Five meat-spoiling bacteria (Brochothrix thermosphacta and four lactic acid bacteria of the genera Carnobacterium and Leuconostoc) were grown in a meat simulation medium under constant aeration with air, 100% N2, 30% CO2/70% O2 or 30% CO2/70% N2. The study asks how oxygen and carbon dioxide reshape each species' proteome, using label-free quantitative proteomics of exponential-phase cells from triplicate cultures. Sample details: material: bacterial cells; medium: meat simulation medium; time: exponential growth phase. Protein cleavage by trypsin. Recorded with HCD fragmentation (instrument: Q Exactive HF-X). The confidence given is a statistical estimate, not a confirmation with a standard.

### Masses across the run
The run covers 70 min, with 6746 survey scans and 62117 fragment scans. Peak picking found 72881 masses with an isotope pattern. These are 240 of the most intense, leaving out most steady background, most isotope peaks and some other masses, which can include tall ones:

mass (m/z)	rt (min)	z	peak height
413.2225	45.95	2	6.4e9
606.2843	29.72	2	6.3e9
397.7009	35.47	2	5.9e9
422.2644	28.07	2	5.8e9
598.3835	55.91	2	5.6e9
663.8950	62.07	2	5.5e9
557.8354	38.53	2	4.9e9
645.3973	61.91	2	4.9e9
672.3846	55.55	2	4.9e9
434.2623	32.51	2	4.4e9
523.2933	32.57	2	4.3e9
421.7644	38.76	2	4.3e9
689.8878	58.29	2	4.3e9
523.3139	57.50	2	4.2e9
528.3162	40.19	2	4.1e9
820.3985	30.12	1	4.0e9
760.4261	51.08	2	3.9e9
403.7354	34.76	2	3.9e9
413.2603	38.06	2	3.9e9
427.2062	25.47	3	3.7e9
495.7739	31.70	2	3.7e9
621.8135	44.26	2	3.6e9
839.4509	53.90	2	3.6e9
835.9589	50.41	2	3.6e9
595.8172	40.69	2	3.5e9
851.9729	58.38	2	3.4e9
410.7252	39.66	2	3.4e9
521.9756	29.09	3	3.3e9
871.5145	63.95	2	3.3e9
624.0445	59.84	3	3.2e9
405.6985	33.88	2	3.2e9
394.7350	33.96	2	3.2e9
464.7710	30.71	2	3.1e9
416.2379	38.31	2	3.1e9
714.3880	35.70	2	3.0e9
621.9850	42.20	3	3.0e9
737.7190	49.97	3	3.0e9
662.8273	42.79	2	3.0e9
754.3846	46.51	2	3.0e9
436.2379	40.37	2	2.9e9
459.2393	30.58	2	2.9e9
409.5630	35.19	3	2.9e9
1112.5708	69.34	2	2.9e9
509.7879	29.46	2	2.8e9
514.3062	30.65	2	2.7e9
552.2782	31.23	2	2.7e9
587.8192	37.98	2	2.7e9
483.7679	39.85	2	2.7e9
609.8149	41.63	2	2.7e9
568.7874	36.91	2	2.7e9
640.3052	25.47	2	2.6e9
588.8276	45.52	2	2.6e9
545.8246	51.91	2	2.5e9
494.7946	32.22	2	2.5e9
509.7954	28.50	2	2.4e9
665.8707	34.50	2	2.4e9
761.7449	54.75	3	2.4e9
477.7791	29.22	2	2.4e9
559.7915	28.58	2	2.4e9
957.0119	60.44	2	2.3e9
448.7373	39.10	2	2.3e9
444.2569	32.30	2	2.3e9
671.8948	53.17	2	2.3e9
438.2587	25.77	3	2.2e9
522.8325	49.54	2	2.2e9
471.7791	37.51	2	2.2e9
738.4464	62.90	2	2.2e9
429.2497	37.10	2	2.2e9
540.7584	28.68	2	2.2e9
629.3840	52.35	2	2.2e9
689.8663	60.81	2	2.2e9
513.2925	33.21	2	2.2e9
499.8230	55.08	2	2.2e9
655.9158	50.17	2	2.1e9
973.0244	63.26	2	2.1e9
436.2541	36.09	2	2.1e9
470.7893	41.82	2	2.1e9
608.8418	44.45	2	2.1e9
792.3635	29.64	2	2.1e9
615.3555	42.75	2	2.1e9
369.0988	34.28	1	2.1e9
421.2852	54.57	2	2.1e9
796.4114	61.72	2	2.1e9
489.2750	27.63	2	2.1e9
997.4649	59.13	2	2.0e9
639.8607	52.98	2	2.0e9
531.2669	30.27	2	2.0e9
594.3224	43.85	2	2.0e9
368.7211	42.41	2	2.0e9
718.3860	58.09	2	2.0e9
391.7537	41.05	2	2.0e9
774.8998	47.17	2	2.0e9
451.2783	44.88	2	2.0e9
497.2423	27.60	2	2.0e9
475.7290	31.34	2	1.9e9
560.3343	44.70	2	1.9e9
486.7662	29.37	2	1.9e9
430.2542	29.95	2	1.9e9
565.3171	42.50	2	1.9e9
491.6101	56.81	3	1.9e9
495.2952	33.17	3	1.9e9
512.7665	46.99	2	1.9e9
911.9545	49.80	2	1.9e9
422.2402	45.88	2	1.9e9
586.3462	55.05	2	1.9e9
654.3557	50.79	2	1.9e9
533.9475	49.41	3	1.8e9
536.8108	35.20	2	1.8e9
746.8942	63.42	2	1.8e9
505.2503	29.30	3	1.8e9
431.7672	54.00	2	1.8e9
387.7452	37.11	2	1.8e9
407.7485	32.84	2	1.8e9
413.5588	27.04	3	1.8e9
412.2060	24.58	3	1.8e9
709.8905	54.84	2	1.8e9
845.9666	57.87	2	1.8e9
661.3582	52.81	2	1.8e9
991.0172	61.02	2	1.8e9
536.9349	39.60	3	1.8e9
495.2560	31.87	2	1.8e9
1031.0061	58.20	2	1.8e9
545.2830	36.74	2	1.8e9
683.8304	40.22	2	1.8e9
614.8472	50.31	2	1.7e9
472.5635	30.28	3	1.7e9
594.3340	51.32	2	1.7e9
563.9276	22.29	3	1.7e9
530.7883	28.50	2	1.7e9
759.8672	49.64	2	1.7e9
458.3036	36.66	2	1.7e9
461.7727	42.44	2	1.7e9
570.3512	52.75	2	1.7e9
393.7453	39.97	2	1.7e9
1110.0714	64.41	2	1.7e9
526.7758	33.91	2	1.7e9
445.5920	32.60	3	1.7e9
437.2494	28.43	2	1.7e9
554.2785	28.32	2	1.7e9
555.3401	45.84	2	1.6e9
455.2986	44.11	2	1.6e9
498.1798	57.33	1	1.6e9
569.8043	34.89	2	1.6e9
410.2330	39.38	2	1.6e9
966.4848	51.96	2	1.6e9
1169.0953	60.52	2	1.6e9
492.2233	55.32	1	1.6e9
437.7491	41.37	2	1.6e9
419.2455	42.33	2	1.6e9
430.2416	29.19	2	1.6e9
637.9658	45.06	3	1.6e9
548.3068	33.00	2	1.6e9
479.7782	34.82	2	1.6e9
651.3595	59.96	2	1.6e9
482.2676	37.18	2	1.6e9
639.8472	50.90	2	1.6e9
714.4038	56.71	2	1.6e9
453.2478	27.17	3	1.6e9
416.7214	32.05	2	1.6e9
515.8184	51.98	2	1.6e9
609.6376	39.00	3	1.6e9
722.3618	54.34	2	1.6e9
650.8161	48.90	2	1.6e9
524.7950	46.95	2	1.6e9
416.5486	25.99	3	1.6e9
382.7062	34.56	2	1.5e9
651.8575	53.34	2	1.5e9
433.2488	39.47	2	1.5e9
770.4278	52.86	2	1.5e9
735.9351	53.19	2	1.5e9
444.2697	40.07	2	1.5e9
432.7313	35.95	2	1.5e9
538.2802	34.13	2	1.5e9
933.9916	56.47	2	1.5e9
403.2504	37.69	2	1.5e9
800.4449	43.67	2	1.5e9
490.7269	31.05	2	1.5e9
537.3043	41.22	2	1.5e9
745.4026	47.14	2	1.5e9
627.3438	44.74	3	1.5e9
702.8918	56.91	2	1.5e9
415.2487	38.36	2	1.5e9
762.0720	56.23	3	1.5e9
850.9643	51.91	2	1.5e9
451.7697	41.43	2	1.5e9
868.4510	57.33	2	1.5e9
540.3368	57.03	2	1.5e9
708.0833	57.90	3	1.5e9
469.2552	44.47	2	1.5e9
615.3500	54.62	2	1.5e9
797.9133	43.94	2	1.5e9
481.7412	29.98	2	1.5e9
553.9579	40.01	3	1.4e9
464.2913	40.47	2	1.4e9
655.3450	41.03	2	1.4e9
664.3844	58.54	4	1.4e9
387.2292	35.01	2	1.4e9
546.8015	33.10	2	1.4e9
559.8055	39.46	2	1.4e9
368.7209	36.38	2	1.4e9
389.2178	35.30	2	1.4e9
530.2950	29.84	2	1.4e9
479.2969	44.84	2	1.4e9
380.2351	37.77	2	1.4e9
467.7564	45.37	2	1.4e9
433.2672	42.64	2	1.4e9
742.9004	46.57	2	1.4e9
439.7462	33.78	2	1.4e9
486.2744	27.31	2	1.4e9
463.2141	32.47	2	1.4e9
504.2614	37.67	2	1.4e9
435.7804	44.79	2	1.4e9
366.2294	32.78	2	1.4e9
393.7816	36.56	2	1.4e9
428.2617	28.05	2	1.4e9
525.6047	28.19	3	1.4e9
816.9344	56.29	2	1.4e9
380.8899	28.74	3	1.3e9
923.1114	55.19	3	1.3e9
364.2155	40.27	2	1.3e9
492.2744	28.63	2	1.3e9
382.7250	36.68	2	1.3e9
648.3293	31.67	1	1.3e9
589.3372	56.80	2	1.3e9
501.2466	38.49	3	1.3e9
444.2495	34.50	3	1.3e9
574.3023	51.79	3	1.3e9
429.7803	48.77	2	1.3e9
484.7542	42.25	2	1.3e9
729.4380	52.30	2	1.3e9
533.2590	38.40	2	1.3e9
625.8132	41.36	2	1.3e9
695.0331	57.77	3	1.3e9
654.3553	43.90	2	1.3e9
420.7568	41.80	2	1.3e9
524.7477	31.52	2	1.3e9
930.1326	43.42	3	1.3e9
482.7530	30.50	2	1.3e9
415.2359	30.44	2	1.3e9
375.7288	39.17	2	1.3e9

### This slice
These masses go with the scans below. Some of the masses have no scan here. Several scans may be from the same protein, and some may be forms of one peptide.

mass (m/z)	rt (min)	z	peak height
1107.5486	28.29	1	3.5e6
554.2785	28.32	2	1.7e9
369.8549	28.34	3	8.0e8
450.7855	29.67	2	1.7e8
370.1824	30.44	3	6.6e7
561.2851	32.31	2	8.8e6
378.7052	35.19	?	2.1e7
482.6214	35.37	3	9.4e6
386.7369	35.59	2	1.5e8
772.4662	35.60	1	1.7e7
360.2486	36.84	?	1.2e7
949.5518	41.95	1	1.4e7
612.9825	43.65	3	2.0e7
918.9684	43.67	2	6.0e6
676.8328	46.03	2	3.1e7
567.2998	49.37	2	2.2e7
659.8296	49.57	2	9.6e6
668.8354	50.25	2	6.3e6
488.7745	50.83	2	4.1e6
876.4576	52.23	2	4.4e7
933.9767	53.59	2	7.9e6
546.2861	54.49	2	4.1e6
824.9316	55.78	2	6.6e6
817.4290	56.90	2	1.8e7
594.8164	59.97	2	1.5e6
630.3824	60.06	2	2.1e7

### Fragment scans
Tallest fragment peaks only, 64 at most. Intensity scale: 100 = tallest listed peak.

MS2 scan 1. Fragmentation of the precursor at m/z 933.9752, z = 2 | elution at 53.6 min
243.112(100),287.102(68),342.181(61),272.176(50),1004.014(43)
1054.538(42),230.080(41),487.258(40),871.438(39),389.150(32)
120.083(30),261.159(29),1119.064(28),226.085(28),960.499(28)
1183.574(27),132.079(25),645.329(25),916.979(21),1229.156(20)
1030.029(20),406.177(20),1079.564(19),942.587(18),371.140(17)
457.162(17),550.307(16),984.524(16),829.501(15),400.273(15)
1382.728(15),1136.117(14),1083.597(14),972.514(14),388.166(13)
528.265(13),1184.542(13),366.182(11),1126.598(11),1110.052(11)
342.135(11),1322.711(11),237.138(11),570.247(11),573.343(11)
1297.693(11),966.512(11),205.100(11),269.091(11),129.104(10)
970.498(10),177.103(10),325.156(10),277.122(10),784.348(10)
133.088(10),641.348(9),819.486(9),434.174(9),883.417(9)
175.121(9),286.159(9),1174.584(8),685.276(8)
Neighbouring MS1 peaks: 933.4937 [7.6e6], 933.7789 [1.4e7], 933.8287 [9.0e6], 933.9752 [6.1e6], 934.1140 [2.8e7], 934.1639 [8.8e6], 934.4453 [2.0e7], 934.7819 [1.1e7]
Sequence: DPDEIDVVIPANDDAIR (fairly high, 90%)
Annotation: y1 175.121; y8 871.438; y9 984.524; y10 1083.597; y12 1297.693; b4 457.162; b5 570.247; b6 685.276; b7 784.348; b8 883.417; y9-H2O 966.512

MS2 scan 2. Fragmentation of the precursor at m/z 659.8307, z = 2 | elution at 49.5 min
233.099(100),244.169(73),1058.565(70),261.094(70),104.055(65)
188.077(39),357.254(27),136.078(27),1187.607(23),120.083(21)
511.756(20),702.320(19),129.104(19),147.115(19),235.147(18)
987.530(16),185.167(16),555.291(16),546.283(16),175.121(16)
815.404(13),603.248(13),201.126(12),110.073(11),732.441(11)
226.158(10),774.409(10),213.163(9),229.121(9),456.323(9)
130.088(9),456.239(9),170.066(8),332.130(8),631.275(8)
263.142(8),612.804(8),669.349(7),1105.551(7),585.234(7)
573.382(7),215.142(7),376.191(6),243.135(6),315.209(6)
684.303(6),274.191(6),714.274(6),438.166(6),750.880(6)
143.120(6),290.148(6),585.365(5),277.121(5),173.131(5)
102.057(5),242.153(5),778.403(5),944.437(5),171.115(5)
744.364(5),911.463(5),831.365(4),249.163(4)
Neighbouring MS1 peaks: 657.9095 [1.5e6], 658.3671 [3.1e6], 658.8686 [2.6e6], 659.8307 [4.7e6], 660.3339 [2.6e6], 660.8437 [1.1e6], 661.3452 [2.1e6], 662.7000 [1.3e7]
Sequence: MEAD[Dehydrated]GTFEVLPK (low, 45%); or MEADGT[Dehydrated]FEVLPK (low, 45%)
The fragments leave the site open.
Annotation (top candidate): y1 147.115; y2 244.169; y3 357.254; y4 456.323; y5 585.365; y6 732.441; y9 987.530; y10 1058.565; y11 1187.607; b2 261.094; b3 332.130; y1-H2O 129.104; y1-NH3 130.088; y2-H2O 226.158; a2 233.099; VL-CO internal 185.167; EV-CO internal 201.126; VL internal 213.163; EV internal 229.121; FE internal 277.121; FEV internal 376.191; immonium E 102.057; immonium M 104.055; immonium F 120.083

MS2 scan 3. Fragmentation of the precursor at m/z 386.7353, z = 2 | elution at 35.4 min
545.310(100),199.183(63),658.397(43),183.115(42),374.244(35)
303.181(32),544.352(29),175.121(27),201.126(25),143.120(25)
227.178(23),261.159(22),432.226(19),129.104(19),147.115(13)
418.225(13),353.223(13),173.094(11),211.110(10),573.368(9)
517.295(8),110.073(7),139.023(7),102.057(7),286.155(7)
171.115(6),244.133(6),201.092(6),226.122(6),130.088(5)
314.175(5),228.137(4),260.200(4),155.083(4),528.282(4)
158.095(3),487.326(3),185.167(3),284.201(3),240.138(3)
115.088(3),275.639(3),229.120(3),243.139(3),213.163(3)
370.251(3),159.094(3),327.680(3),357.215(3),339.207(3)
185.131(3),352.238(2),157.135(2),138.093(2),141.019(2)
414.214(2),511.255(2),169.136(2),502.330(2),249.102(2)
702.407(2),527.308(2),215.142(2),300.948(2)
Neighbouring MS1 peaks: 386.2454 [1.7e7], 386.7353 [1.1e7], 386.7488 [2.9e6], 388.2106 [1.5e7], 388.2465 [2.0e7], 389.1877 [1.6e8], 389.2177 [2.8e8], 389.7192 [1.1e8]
Sequence: EVGILNK (fairly high, 90%)
Annotation: y1 147.115; y2 261.159; y3 374.244; y4 487.326; y5 544.352; b2 229.120; y1-H2O 129.104; y1-NH3 130.088; y2-NH3 244.133; y3-NH3 357.215; b2-H2O 211.110; a1 102.057; a2 201.126; GIL internal 284.201

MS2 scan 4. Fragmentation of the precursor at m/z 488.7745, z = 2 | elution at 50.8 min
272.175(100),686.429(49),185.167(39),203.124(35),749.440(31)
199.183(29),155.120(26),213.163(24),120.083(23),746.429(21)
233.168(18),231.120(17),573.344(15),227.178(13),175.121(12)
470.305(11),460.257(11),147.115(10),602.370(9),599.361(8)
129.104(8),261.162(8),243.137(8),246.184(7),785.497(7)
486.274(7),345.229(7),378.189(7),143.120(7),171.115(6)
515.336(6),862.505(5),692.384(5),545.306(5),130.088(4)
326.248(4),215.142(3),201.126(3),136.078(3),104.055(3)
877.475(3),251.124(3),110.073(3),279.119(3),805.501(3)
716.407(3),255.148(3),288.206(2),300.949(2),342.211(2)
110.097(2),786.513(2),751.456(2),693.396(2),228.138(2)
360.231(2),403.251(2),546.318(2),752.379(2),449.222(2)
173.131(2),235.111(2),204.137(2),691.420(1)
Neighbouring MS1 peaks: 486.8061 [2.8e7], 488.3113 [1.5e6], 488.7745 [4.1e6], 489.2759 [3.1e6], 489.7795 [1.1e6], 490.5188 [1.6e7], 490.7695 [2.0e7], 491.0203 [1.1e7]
Sequence: VMFIVDPR (high, 99%)
Annotation: y1 175.121; y2 272.175; y4 486.274; y5 599.361; y6 746.429; y7 877.475; b2 231.120; b3 378.189; y2-NH3 255.148; a2 203.124; FIV internal 360.231; immonium M 104.055; immonium F 120.083

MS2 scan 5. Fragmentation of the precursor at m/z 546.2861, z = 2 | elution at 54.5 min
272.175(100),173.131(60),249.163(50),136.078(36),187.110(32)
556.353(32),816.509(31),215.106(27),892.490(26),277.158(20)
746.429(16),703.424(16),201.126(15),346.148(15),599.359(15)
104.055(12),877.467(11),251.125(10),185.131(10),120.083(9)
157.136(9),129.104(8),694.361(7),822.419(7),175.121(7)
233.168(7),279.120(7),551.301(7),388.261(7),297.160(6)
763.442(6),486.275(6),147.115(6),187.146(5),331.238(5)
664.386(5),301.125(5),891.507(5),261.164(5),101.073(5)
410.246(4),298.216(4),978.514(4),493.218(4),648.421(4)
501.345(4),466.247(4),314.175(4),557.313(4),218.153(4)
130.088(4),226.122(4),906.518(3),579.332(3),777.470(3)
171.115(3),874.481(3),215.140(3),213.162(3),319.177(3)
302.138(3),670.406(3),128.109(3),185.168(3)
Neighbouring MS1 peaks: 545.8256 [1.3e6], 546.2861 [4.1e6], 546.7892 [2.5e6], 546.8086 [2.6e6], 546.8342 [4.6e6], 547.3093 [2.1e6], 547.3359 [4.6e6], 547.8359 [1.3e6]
Against scan 4, this peptide measures about 115.02 Da heavier. Recurring here: that scan's y1, y2, y4, y5, y6 and y7. Shifted by that mass: that scan's b2 to 346.148 (b3 here), b3 to 493.218 (b4 here).
Sequence: DVMFIVDPR (high, 99%)
Annotation: y1 175.121; y2 272.175; y4 486.275; y5 599.359; y6 746.429; y7 877.467; b2 215.106; b3 346.148; b4 493.218; a2 187.110; immonium M 104.055; immonium F 120.083

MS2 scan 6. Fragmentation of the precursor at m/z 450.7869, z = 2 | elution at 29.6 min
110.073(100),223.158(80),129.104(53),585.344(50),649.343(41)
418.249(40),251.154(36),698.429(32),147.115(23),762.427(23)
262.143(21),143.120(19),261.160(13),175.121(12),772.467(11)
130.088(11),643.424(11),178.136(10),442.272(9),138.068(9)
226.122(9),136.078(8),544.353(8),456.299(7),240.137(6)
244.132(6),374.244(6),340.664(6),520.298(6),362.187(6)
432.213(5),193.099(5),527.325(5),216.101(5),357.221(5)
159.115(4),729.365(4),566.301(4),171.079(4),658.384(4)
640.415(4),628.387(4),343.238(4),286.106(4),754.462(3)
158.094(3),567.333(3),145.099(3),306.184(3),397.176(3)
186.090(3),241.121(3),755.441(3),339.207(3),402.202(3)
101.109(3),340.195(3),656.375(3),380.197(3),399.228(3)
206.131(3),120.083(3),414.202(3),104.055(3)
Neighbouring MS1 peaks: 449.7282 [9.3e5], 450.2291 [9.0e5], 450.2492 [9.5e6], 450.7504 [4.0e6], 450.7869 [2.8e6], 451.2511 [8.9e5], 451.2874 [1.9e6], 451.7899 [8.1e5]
Relative to scan 3, this peptide measures about 128.10 Da heavier. Shared peaks include that scan's y1, y2, y3 and y5. Moved by the same mass: scan 3's b2 to 357.221 (b3 here).
Sequence: KEVGILNK (high, 99%)
Annotation: y1 147.115; y2 261.160; y3 374.244; y5 544.353; y6 643.424; y7 772.467; b3 357.221; b5 527.325; b6 640.415; b7 754.462; y1-H2O 129.104; y1-NH3 130.088; y2-NH3 244.132; y7-NH3 755.441; b2-H2O 240.137; b2-NH3 241.121; b3-H2O 339.207; b3-NH3 340.195; a1 101.109; precursor-NH3^2+ 442.272

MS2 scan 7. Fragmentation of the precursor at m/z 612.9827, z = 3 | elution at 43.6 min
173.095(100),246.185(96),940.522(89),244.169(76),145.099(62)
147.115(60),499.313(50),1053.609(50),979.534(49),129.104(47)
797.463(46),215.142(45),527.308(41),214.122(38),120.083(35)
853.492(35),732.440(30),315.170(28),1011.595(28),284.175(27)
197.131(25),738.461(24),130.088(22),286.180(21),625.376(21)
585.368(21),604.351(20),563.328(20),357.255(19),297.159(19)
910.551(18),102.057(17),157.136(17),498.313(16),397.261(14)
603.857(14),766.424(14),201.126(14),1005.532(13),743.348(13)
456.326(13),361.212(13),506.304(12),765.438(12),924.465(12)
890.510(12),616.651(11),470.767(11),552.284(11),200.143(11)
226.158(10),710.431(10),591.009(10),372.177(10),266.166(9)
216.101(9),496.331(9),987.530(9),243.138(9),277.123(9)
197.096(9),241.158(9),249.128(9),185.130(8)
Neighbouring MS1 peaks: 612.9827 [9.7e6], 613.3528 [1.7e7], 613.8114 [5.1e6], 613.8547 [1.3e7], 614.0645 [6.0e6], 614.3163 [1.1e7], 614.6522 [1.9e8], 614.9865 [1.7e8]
Sequence: EINKM[Oxidation]EADGTFEVLPK (high, 99%)
Annotation: y1 147.115; y2 244.169; y3 357.255; y4 456.326; y5 585.368; y6 732.440; y8 890.510; y9 1005.532; b2 243.138; y1-H2O 129.104; y1-NH3 130.088; y2-H2O 226.158; y9-H2O 987.530; b6-H2O 743.348; b6-H2O^2+ 372.177; a1 102.057; a2 215.142; immonium F 120.083
Likely interfering peptide: TALSDIEVIHK (2+), giving b2 173.095; y2 284.175; b3 286.180; y3 397.261; y4 496.331; y5 625.376; y6 738.461; y7 853.492; y8 940.522; y9 1053.609

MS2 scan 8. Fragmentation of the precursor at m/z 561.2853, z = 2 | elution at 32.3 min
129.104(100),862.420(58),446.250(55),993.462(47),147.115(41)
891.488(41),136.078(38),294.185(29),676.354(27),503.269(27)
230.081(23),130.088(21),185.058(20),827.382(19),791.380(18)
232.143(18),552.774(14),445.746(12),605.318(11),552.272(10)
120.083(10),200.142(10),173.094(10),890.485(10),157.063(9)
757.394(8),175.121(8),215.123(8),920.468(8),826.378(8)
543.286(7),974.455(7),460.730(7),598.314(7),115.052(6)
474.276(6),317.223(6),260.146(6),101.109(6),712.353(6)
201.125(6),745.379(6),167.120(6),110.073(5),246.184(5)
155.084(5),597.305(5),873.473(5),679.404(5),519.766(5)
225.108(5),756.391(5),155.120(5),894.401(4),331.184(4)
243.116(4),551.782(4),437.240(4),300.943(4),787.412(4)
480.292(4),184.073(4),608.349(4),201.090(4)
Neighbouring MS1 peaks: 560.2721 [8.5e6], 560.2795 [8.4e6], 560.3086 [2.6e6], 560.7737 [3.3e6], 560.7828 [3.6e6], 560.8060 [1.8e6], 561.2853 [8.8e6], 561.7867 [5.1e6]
Sequence: KMADAMIEGR (high, 99%)
Annotation: y1 175.121; y2 232.143; y4 474.276; y5 605.318; y6 676.354; y7 791.380; y8 862.420; y9 993.462; b2 260.146; b3 331.184; b2-NH3 243.116; a1 101.109; precursor-H2O^2+ 552.272; precursor-NH3^2+ 552.774

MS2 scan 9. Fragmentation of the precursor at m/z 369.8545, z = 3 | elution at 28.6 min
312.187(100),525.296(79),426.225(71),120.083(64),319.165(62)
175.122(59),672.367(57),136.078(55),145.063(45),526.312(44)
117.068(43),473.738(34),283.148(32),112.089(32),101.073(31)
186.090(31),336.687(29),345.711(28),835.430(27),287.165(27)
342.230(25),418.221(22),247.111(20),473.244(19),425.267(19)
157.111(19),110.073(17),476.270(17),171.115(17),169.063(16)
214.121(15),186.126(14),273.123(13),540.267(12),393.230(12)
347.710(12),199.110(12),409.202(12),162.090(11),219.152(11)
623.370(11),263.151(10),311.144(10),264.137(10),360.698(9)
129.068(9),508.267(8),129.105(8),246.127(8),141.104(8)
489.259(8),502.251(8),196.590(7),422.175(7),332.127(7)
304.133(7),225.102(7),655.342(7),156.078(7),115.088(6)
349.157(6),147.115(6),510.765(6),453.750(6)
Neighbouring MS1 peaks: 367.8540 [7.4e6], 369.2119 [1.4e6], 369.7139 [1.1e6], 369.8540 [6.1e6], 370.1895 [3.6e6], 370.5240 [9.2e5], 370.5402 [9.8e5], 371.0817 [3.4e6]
Sequence: SGQYFVNHR (high, 99%)
Annotation: y1 175.122; y3 426.225; y4 525.296; y4^2+ 263.151; y5 672.367; y5^2+ 336.687; y6 835.430; y6^2+ 418.221; y8^2+ 510.765; b2 145.063; b3 273.123; y1-H2O 157.111; y3-NH3 409.202; y4-NH3 508.267; y5-NH3 655.342; y7-NH3^2+ 473.738; y8-NH3^2+ 502.251; a2 117.068; GQ internal 186.090; VN-CO internal 186.126; VN internal 214.121; YF-CO internal 283.148; YF internal 311.144; GQY internal 349.157; immonium Q 101.073; immonium H 110.073; immonium R-NH3 112.089; immonium F 120.083; immonium Y 136.078

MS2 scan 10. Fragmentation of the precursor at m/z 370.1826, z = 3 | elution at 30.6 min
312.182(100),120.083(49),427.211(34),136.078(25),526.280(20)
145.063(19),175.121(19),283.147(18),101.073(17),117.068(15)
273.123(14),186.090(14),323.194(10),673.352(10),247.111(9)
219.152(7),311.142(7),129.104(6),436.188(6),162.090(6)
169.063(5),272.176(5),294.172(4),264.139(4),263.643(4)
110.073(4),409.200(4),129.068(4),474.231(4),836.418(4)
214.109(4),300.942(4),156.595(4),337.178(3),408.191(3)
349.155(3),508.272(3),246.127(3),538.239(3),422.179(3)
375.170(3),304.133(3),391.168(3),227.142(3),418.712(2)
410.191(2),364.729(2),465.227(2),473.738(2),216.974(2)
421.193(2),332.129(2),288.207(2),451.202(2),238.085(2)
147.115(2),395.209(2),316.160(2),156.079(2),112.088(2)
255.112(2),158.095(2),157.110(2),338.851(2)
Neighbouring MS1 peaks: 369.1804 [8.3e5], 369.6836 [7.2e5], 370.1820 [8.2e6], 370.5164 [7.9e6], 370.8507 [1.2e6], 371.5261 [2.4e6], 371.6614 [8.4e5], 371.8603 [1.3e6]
Compared with scan 9, this peptide measures about 0.98 Da heavier. The peaks in common include that scan's b2, b3 and y1. Moved by the same mass, divided by the ion's charge: scan 9's y3 to 427.211, y4 to 526.280, y4^2+ to 263.643, y5 to 673.352, y5^2+ to 337.178.
Sequence: SGQYFVN[Deamidated]HR (high, 99%)
Annotation: y1 175.121; y2 312.182; y2^2+ 156.595; y3 427.211; y3^2+ 214.109; y4 526.280; y4^2+ 263.643; y5 673.352; y5^2+ 337.178; y6 836.418; y6^2+ 418.712; b2 145.063; b3 273.123; b4 436.188; y1-H2O 157.110; y1-NH3 158.095; y2-H2O 294.172; y3-H2O 409.200; y4-H2O 508.272; y7-NH3^2+ 474.231; b3-H2O 255.112; a2 117.068; a4 408.191; GQ internal 186.090; YF-CO internal 283.147; YF internal 311.142; GQY internal 349.155; immonium Q 101.073; immonium H 110.073; immonium R-NH3 112.088; immonium F 120.083; immonium Y 136.078

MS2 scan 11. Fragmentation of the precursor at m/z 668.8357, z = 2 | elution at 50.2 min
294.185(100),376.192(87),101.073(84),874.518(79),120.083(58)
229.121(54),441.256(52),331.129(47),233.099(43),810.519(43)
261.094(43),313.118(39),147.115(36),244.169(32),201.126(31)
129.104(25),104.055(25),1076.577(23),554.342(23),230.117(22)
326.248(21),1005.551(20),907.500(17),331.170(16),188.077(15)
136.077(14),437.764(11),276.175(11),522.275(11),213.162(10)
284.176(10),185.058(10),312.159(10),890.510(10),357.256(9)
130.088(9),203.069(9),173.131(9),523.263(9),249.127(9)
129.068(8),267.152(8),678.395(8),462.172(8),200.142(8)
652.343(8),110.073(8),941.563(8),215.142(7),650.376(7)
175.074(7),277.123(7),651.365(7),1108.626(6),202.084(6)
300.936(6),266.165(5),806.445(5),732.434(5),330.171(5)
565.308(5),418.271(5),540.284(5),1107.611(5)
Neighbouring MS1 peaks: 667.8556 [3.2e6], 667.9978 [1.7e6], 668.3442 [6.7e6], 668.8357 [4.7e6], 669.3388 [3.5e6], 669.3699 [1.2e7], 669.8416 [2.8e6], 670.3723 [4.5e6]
Against scan 7, this peptide measures about 500.27 Da lighter. Recurring here: that scan's y1, y2, y3, y6 and y8.
Sequence: MEADGTFEVLPK (high, 99%)
Annotation: y1 147.115; y2 244.169; y3 357.256; y6 732.434; y8 890.510; y10 1076.577; b2 261.094; y1-H2O 129.104; y1-NH3 130.088; a2 233.099; FEV internal 376.192; immonium M 104.055; immonium F 120.083

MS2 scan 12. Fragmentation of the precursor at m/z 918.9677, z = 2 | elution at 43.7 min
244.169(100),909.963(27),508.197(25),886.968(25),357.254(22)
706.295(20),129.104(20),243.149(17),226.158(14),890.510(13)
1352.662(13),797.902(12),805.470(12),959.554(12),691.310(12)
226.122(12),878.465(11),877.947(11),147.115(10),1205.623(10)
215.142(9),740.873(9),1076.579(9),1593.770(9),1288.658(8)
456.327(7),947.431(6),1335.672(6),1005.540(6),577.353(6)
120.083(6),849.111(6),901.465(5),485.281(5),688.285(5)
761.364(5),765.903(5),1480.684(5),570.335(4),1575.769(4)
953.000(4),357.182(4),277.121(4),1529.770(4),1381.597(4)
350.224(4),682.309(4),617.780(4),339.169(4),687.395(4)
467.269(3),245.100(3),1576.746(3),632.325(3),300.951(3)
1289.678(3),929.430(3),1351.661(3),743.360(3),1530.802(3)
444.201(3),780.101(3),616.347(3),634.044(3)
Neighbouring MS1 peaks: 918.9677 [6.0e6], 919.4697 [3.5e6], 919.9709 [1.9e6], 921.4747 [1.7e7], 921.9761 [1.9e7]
Same neutral mass as scan 7, in a different charge state and at about the same time. Shared peaks include scan 7's y1, y2, y3, y4, y8 and y9.
Sequence: EINKM[Oxidation]EADGTFEVLPK (high, 99%)
Annotation: y1 147.115; y2 244.169; y3 357.254; y4 456.327; y8 890.510; y9 1005.540; y10 1076.579; y11 1205.623; y12 1352.662; y14^2+ 797.902; b3 357.182; b4 485.281; b6 761.364; b8 947.431; b12^2+ 691.310; b13 1480.684; b14 1593.770; y1-H2O 129.104; y2-H2O 226.158; y12-CH4SO 1288.658; y14-CH4SO 1530.802; y14-CH4SO^2+ 765.903; b3-H2O 339.169; b4-H2O 467.269; b11-H2O^2+ 617.780; b12-H2O^2+ 682.309; b14-CH4SO 1529.770; b14-H2O 1575.769; b14-NH3 1576.746; a2 215.142; precursor-CH4SO^2+ 886.968; precursor-H2O^2+ 909.963; NK internal 243.149; FE internal 277.121; immonium F 120.083

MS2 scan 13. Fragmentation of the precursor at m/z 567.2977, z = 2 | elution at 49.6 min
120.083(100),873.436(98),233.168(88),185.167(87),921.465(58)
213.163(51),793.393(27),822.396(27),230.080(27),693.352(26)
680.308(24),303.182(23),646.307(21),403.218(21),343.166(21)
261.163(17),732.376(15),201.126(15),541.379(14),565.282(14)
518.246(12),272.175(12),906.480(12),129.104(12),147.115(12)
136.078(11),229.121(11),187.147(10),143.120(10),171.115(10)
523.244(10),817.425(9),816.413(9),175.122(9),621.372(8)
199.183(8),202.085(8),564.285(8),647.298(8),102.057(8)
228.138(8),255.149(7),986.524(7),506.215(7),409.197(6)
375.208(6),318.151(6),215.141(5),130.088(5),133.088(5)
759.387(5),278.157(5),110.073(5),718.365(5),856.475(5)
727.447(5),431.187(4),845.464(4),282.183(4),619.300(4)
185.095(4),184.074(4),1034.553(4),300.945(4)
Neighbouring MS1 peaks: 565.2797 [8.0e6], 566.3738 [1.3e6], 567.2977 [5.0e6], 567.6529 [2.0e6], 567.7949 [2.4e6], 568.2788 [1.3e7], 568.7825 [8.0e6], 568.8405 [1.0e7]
Sequence: FLGGIQDMPR (high, 99%)
Annotation: y1 175.122; y2 272.175; y3 403.218; y4 518.246; y5 646.307; y6 759.387; y7 816.413; y8 873.436; y9 986.524; b2 261.163; b4 375.208; y2-NH3 255.149; a2 233.168; LGG internal 228.138; immonium F 120.083
Likely interfering peptide: NDLLDFDQR (2+), giving b2 230.080; y2 303.182; b3 343.166; y4 565.282; y5 680.308; y6 793.393; y7 906.480

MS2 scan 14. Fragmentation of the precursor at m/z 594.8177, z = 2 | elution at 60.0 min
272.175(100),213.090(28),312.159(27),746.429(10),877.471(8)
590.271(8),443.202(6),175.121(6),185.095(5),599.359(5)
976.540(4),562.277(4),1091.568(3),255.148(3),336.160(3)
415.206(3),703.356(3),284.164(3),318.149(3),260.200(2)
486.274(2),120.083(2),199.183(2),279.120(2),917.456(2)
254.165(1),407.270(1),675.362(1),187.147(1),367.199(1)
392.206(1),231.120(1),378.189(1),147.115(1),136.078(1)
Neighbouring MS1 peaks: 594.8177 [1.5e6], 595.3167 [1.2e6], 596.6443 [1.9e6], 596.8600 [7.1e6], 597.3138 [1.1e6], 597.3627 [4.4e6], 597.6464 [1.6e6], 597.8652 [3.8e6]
Relative to scan 5, this peptide measures about 97.06 Da heavier. Shared peaks include that scan's y1, y2, y4, y5, y6 and y7. Shifted by that mass: scan 5's b3 to 443.202 (b4 here), b4 to 590.271 (b5 here).
Sequence: PDVMFIVDPR (high, 99%)
Annotation: y1 175.121; y2 272.175; y4 486.274; y5 599.359; y6 746.429; y7 877.471; y8 976.540; y9 1091.568; b2 213.090; b3 312.159; b4 443.202; b5 590.271; b6 703.356; b8 917.456; y2-H2O 254.165; y2-NH3 255.148; a2 185.095; a3 284.164; a4 415.206; a5 562.277; a6 675.362; VM internal 231.120; MF internal 279.120; VMF internal 378.189; MFI internal 392.206; immonium F 120.083

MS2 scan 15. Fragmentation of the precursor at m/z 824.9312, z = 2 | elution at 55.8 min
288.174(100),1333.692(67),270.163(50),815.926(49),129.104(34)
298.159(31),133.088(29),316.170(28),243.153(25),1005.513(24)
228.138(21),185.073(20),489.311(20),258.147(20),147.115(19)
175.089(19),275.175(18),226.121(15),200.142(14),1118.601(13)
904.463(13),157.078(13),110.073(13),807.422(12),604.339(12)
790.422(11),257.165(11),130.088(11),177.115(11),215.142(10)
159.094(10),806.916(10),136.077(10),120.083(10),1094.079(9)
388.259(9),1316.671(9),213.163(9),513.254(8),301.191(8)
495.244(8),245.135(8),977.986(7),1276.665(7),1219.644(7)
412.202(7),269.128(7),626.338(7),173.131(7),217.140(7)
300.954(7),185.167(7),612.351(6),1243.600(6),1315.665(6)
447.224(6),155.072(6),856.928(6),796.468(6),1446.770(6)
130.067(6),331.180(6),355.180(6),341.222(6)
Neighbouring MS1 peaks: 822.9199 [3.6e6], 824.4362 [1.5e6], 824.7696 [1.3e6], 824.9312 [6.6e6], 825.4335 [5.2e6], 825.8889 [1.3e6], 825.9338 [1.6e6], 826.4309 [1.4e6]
Sequence: W[Oxidation]LGGTLTNWDTIQK (fairly high, 90%)
Annotation: y1 147.115; y2 275.175; y3 388.259; y4 489.311; y5 604.339; y6 790.422; y7 904.463; y8 1005.513; y9 1118.601; y10 1219.644; y11 1276.665; y12 1333.692; y13 1446.770; b2 316.170; y1-H2O 129.104; y1-NH3 130.088; y2-H2O 257.165; y2-NH3 258.147; y12-H2O 1315.665; y12-NH3 1316.671; b2-H2O 298.159; b3-H2O 355.180; b4-H2O 412.202; b5-H2O 513.254; b6-H2O 626.338; b11-H2O 1243.600; a1 175.089; a2 288.174; precursor-H2O^2+ 815.926; TL internal 215.142; LGG internal 228.138; immonium W 159.094

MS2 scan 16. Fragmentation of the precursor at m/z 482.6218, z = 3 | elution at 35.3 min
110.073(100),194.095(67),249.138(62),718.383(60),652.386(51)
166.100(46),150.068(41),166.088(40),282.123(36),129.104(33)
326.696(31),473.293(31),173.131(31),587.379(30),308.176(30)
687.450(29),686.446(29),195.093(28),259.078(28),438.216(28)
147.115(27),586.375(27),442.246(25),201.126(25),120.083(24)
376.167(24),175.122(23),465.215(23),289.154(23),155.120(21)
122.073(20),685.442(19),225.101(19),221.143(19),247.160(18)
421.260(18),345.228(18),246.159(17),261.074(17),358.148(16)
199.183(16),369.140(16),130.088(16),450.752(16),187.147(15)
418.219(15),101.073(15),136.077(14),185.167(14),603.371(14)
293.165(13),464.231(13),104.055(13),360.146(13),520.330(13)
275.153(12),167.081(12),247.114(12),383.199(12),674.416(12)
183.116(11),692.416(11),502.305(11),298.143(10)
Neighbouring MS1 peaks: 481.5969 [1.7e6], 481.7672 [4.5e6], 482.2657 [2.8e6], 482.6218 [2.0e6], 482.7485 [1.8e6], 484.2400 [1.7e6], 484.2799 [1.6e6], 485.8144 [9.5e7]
Sequence: GHLIVTATPIHTGK picked at isotope +1 (high, 99%)
Annotation: y1 147.115; y4 442.246; y6 652.386; y6^2+ 326.696; b3 308.176; b4 421.260; b5 520.330; b7 692.416; b10^2+ 502.305; y1-H2O 129.104; y1-NH3 130.088; b6-H2O 603.371; immonium H 110.073

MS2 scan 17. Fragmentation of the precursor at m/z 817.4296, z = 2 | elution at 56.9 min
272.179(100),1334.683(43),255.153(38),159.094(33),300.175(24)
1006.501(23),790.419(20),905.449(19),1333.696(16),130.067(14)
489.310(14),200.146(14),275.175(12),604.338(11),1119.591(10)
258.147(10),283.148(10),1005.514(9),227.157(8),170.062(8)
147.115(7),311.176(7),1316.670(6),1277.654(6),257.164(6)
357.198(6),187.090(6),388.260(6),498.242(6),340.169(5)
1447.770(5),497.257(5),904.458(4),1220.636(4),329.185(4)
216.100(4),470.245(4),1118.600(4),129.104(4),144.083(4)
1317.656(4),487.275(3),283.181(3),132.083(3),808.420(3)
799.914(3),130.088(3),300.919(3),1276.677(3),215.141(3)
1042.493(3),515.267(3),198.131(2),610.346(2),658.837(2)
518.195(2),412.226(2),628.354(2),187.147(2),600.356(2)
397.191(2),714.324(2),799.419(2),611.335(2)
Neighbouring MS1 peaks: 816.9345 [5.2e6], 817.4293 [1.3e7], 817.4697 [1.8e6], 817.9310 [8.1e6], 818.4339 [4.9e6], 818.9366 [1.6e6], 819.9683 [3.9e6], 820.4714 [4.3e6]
Against scan 15, this peptide measures about 15.00 Da lighter. The peaks in common include scan 15's y1, y2, y3, y4, y5 and y6.
Sequence: WLGGTLTN[Deamidated]WDTIQK (high, 99%)
Annotation: y1 147.115; y2 275.175; y3 388.260; y4 489.310; y5 604.338; y6 790.419; y7 905.449; y8 1006.501; y9 1119.591; y10 1220.636; y11 1277.654; y12 1334.683; y13 1447.770; b2 300.175; b3 357.198; b5 515.267; b6 628.354; y1-H2O 129.104; y1-NH3 130.088; y2-H2O 257.164; y2-NH3 258.147; y12-H2O 1316.670; y12-NH3 1317.656; y12-H2O^2+ 658.837; b5-H2O 497.257; b6-H2O 610.346; a2 272.179; a5 487.275; a6 600.356; precursor-H2O^2+ 808.420; TL-CO internal 187.147; TL internal 215.141; GGT internal 216.100; LGGT internal 329.185; TN[Deamidated]WD internal 518.195; immonium W 159.094

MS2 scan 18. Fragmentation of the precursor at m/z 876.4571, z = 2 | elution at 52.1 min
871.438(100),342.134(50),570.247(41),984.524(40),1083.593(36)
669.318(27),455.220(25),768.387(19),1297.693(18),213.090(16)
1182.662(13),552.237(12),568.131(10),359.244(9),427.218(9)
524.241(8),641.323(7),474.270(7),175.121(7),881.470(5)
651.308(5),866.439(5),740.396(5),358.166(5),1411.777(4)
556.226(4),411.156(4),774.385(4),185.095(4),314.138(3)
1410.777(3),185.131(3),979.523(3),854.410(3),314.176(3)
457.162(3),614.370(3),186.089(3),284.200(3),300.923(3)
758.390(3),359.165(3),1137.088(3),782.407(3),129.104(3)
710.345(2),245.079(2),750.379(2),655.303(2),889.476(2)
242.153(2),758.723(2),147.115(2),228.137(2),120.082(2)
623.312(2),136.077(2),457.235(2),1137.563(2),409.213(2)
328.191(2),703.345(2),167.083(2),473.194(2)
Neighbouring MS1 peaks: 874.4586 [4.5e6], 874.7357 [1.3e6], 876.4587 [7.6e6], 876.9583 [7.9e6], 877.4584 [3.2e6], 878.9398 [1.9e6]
Against scan 1, this peptide measures about 115.04 Da lighter. The peaks in common include scan 1's y1, y8, y9, y10 and y12. Shifted by that mass: scan 1's b4 to 342.134 (b3 here), b5 to 455.220 (b4 here), b6 to 570.247 (b5 here), b7 to 669.318 (b6 here), b8 to 768.387 (b7 here).
Sequence: PDEIDVVIPANDDAIR (high, 99%)
Annotation: y1 175.121; y3 359.244; y4 474.270; y6 703.345; y7 774.385; y8 871.438; y9 984.524; y10 1083.593; y11 1182.662; y12 1297.693; y13 1410.777; b2 213.090; b3 342.134; b4 455.220; b5 570.247; b6 669.318; b7 768.387; b8 881.470; y8-NH3 854.410; y8-H2O^2+ 427.218; b5-H2O 552.237; b6-H2O 651.308; b7-H2O 750.379; a2 185.095; a3 314.138; a6 641.323; a7 740.396; AI internal 185.131; AN internal 186.089; DE internal 245.079; DVV internal 314.176; IDV internal 328.191; DEI internal 358.166; EIDV internal 457.235; DEID internal 473.194; y13 M+1 1411.777

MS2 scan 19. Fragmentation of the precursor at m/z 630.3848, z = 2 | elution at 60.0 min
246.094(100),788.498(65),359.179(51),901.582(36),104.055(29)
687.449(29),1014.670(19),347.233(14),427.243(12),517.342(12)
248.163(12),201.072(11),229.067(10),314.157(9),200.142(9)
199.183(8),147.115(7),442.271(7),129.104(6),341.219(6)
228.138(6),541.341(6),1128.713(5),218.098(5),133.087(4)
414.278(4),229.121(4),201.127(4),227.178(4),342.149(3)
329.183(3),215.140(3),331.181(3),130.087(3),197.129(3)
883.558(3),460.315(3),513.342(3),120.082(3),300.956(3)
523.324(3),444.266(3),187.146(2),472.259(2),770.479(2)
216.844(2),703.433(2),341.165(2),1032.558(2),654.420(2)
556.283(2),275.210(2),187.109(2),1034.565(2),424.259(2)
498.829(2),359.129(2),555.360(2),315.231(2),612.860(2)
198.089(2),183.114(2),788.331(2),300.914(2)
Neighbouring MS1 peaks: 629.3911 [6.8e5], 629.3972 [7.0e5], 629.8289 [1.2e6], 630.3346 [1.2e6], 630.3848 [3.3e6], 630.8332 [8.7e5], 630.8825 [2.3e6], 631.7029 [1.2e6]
Sequence: MNLLTGLGIVTK (high, 99%)
Annotation: y1 147.115; y2 248.163; y3 347.233; y4 460.315; y5 517.342; y7 687.449; y8 788.498; y9 901.582; y10 1014.670; y11 1128.713; b2 246.094; b3 359.179; y1-H2O 129.104; y1-NH3 130.087; y10-H2O^2+ 498.829; b2-NH3 229.067; b3-H2O 341.165; b3-NH3 342.149; b5-NH3 556.283; a2 218.098; a3 331.181; VT-H2O internal 183.114; LT-CO internal 187.146; LT-H2O internal 197.129; LL-CO internal 199.183; NL-CO internal 200.142; VT internal 201.127; LT internal 215.140; LL internal 227.178; NL internal 228.138; TGLG internal 329.183; NLLT internal 442.271; immonium M 104.055

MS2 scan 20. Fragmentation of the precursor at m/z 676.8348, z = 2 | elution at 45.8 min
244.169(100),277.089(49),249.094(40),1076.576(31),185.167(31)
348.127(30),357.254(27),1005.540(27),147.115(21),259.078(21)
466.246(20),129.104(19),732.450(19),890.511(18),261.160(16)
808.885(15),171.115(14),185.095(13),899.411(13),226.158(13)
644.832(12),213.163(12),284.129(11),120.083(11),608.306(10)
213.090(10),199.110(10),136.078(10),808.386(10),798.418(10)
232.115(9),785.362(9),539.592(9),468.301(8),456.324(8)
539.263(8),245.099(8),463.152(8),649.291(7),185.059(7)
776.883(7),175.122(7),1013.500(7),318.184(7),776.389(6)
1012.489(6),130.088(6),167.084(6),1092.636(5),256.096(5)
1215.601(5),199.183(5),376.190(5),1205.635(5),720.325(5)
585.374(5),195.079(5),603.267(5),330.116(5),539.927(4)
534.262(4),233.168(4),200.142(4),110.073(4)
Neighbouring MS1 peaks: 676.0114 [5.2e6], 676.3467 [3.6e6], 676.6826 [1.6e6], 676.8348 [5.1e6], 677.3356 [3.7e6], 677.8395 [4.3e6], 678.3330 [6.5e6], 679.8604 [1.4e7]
Relative to scan 11, this peptide measures about 16.00 Da heavier. The peaks in common include scan 11's y1, y2, y3, y8 and y10. Shifted by that mass: scan 11's b2 to 277.089.
Sequence: M[Oxidation]EADGTFEVLPK (high, 99%)
Annotation: y1 147.115; y2 244.169; y3 357.254; y4 456.324; y5 585.374; y8 890.511; y9 1005.540; y10 1076.576; b2 277.089; b3 348.127; b4 463.152; y1-H2O 129.104; y1-NH3 130.088; y2-H2O 226.158; b2-CH4SO 213.090; b2-H2O 259.078; b3-CH4SO 284.129; b3-H2O 330.116; a2 249.094; precursor-CH4SO^2+ 644.832; immonium F 120.083
Likely interfering peptide: VLPTPM[Oxidation]MNIINGGSHADNK (3+), giving b2 213.163; y2 261.160; y3 376.190; y8 785.362; y9 899.411; y10 1012.489

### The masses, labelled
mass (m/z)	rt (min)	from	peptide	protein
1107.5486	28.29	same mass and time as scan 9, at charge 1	SGQYFVNHR	rpsB
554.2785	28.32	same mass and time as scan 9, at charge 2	SGQYFVNHR	rpsB
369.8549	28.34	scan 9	SGQYFVNHR	rpsB
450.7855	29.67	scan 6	KEVGILNK	rpsB
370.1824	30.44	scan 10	SGQYFVN[Deamidated]HR	rpsB
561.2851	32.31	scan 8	KMADAMIEGR	rpsB
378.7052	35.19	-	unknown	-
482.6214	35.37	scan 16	GHLIVTATPIHTGK picked at isotope +1	Aromatic compound catabolic protein (A0A7Z8CXU8)
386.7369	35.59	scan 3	EVGILNK	rpsB
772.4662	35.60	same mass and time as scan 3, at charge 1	EVGILNK	rpsB
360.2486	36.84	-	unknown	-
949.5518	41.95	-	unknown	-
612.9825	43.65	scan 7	EINKM[Oxidation]EADGTFEVLPK	rpsB
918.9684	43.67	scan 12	EINKM[Oxidation]EADGTFEVLPK	rpsB
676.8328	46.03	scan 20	M[Oxidation]EADGTFEVLPK	rpsB
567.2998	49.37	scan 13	FLGGIQDMPR	rpsB
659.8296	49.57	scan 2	MEAD[Dehydrated]GTFEVLPK (site uncertain)	rpsB
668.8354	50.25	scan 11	MEADGTFEVLPK	rpsB
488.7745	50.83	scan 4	VMFIVDPR	rpsB
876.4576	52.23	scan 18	PDEIDVVIPANDDAIR	rpsB
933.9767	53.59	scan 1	DPDEIDVVIPANDDAIR	rpsB
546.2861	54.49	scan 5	DVMFIVDPR	rpsB
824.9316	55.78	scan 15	W[Oxidation]LGGTLTNWDTIQK	rpsB
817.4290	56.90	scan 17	WLGGTLTN[Deamidated]WDTIQK	rpsB
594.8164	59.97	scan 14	PDVMFIVDPR	rpsB
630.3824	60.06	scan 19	MNLLTGLGIVTK	Aromatic compound catabolic protein (A0A7Z8CXU8)

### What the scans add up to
- Scans 1, 2, 3, 4, 5, 6, 7, 8, 9, 10, 11, 12, 13, 14, 15, 17, 18 and 20: 13 peptides of Small ribosomal subunit protein uS2 (rpsB, A0A2R7ZZQ9). These scans cover residues 87-109, 116-139, 147-156, 158-167, 192-208 and 216-225 of its 263 residues.
- Scans 16 and 19: 2 peptides of Aromatic compound catabolic protein (CKN69_09050, A0A7Z8CXU8). These scans cover residues 1-12 and 80-93 of its 123 residues.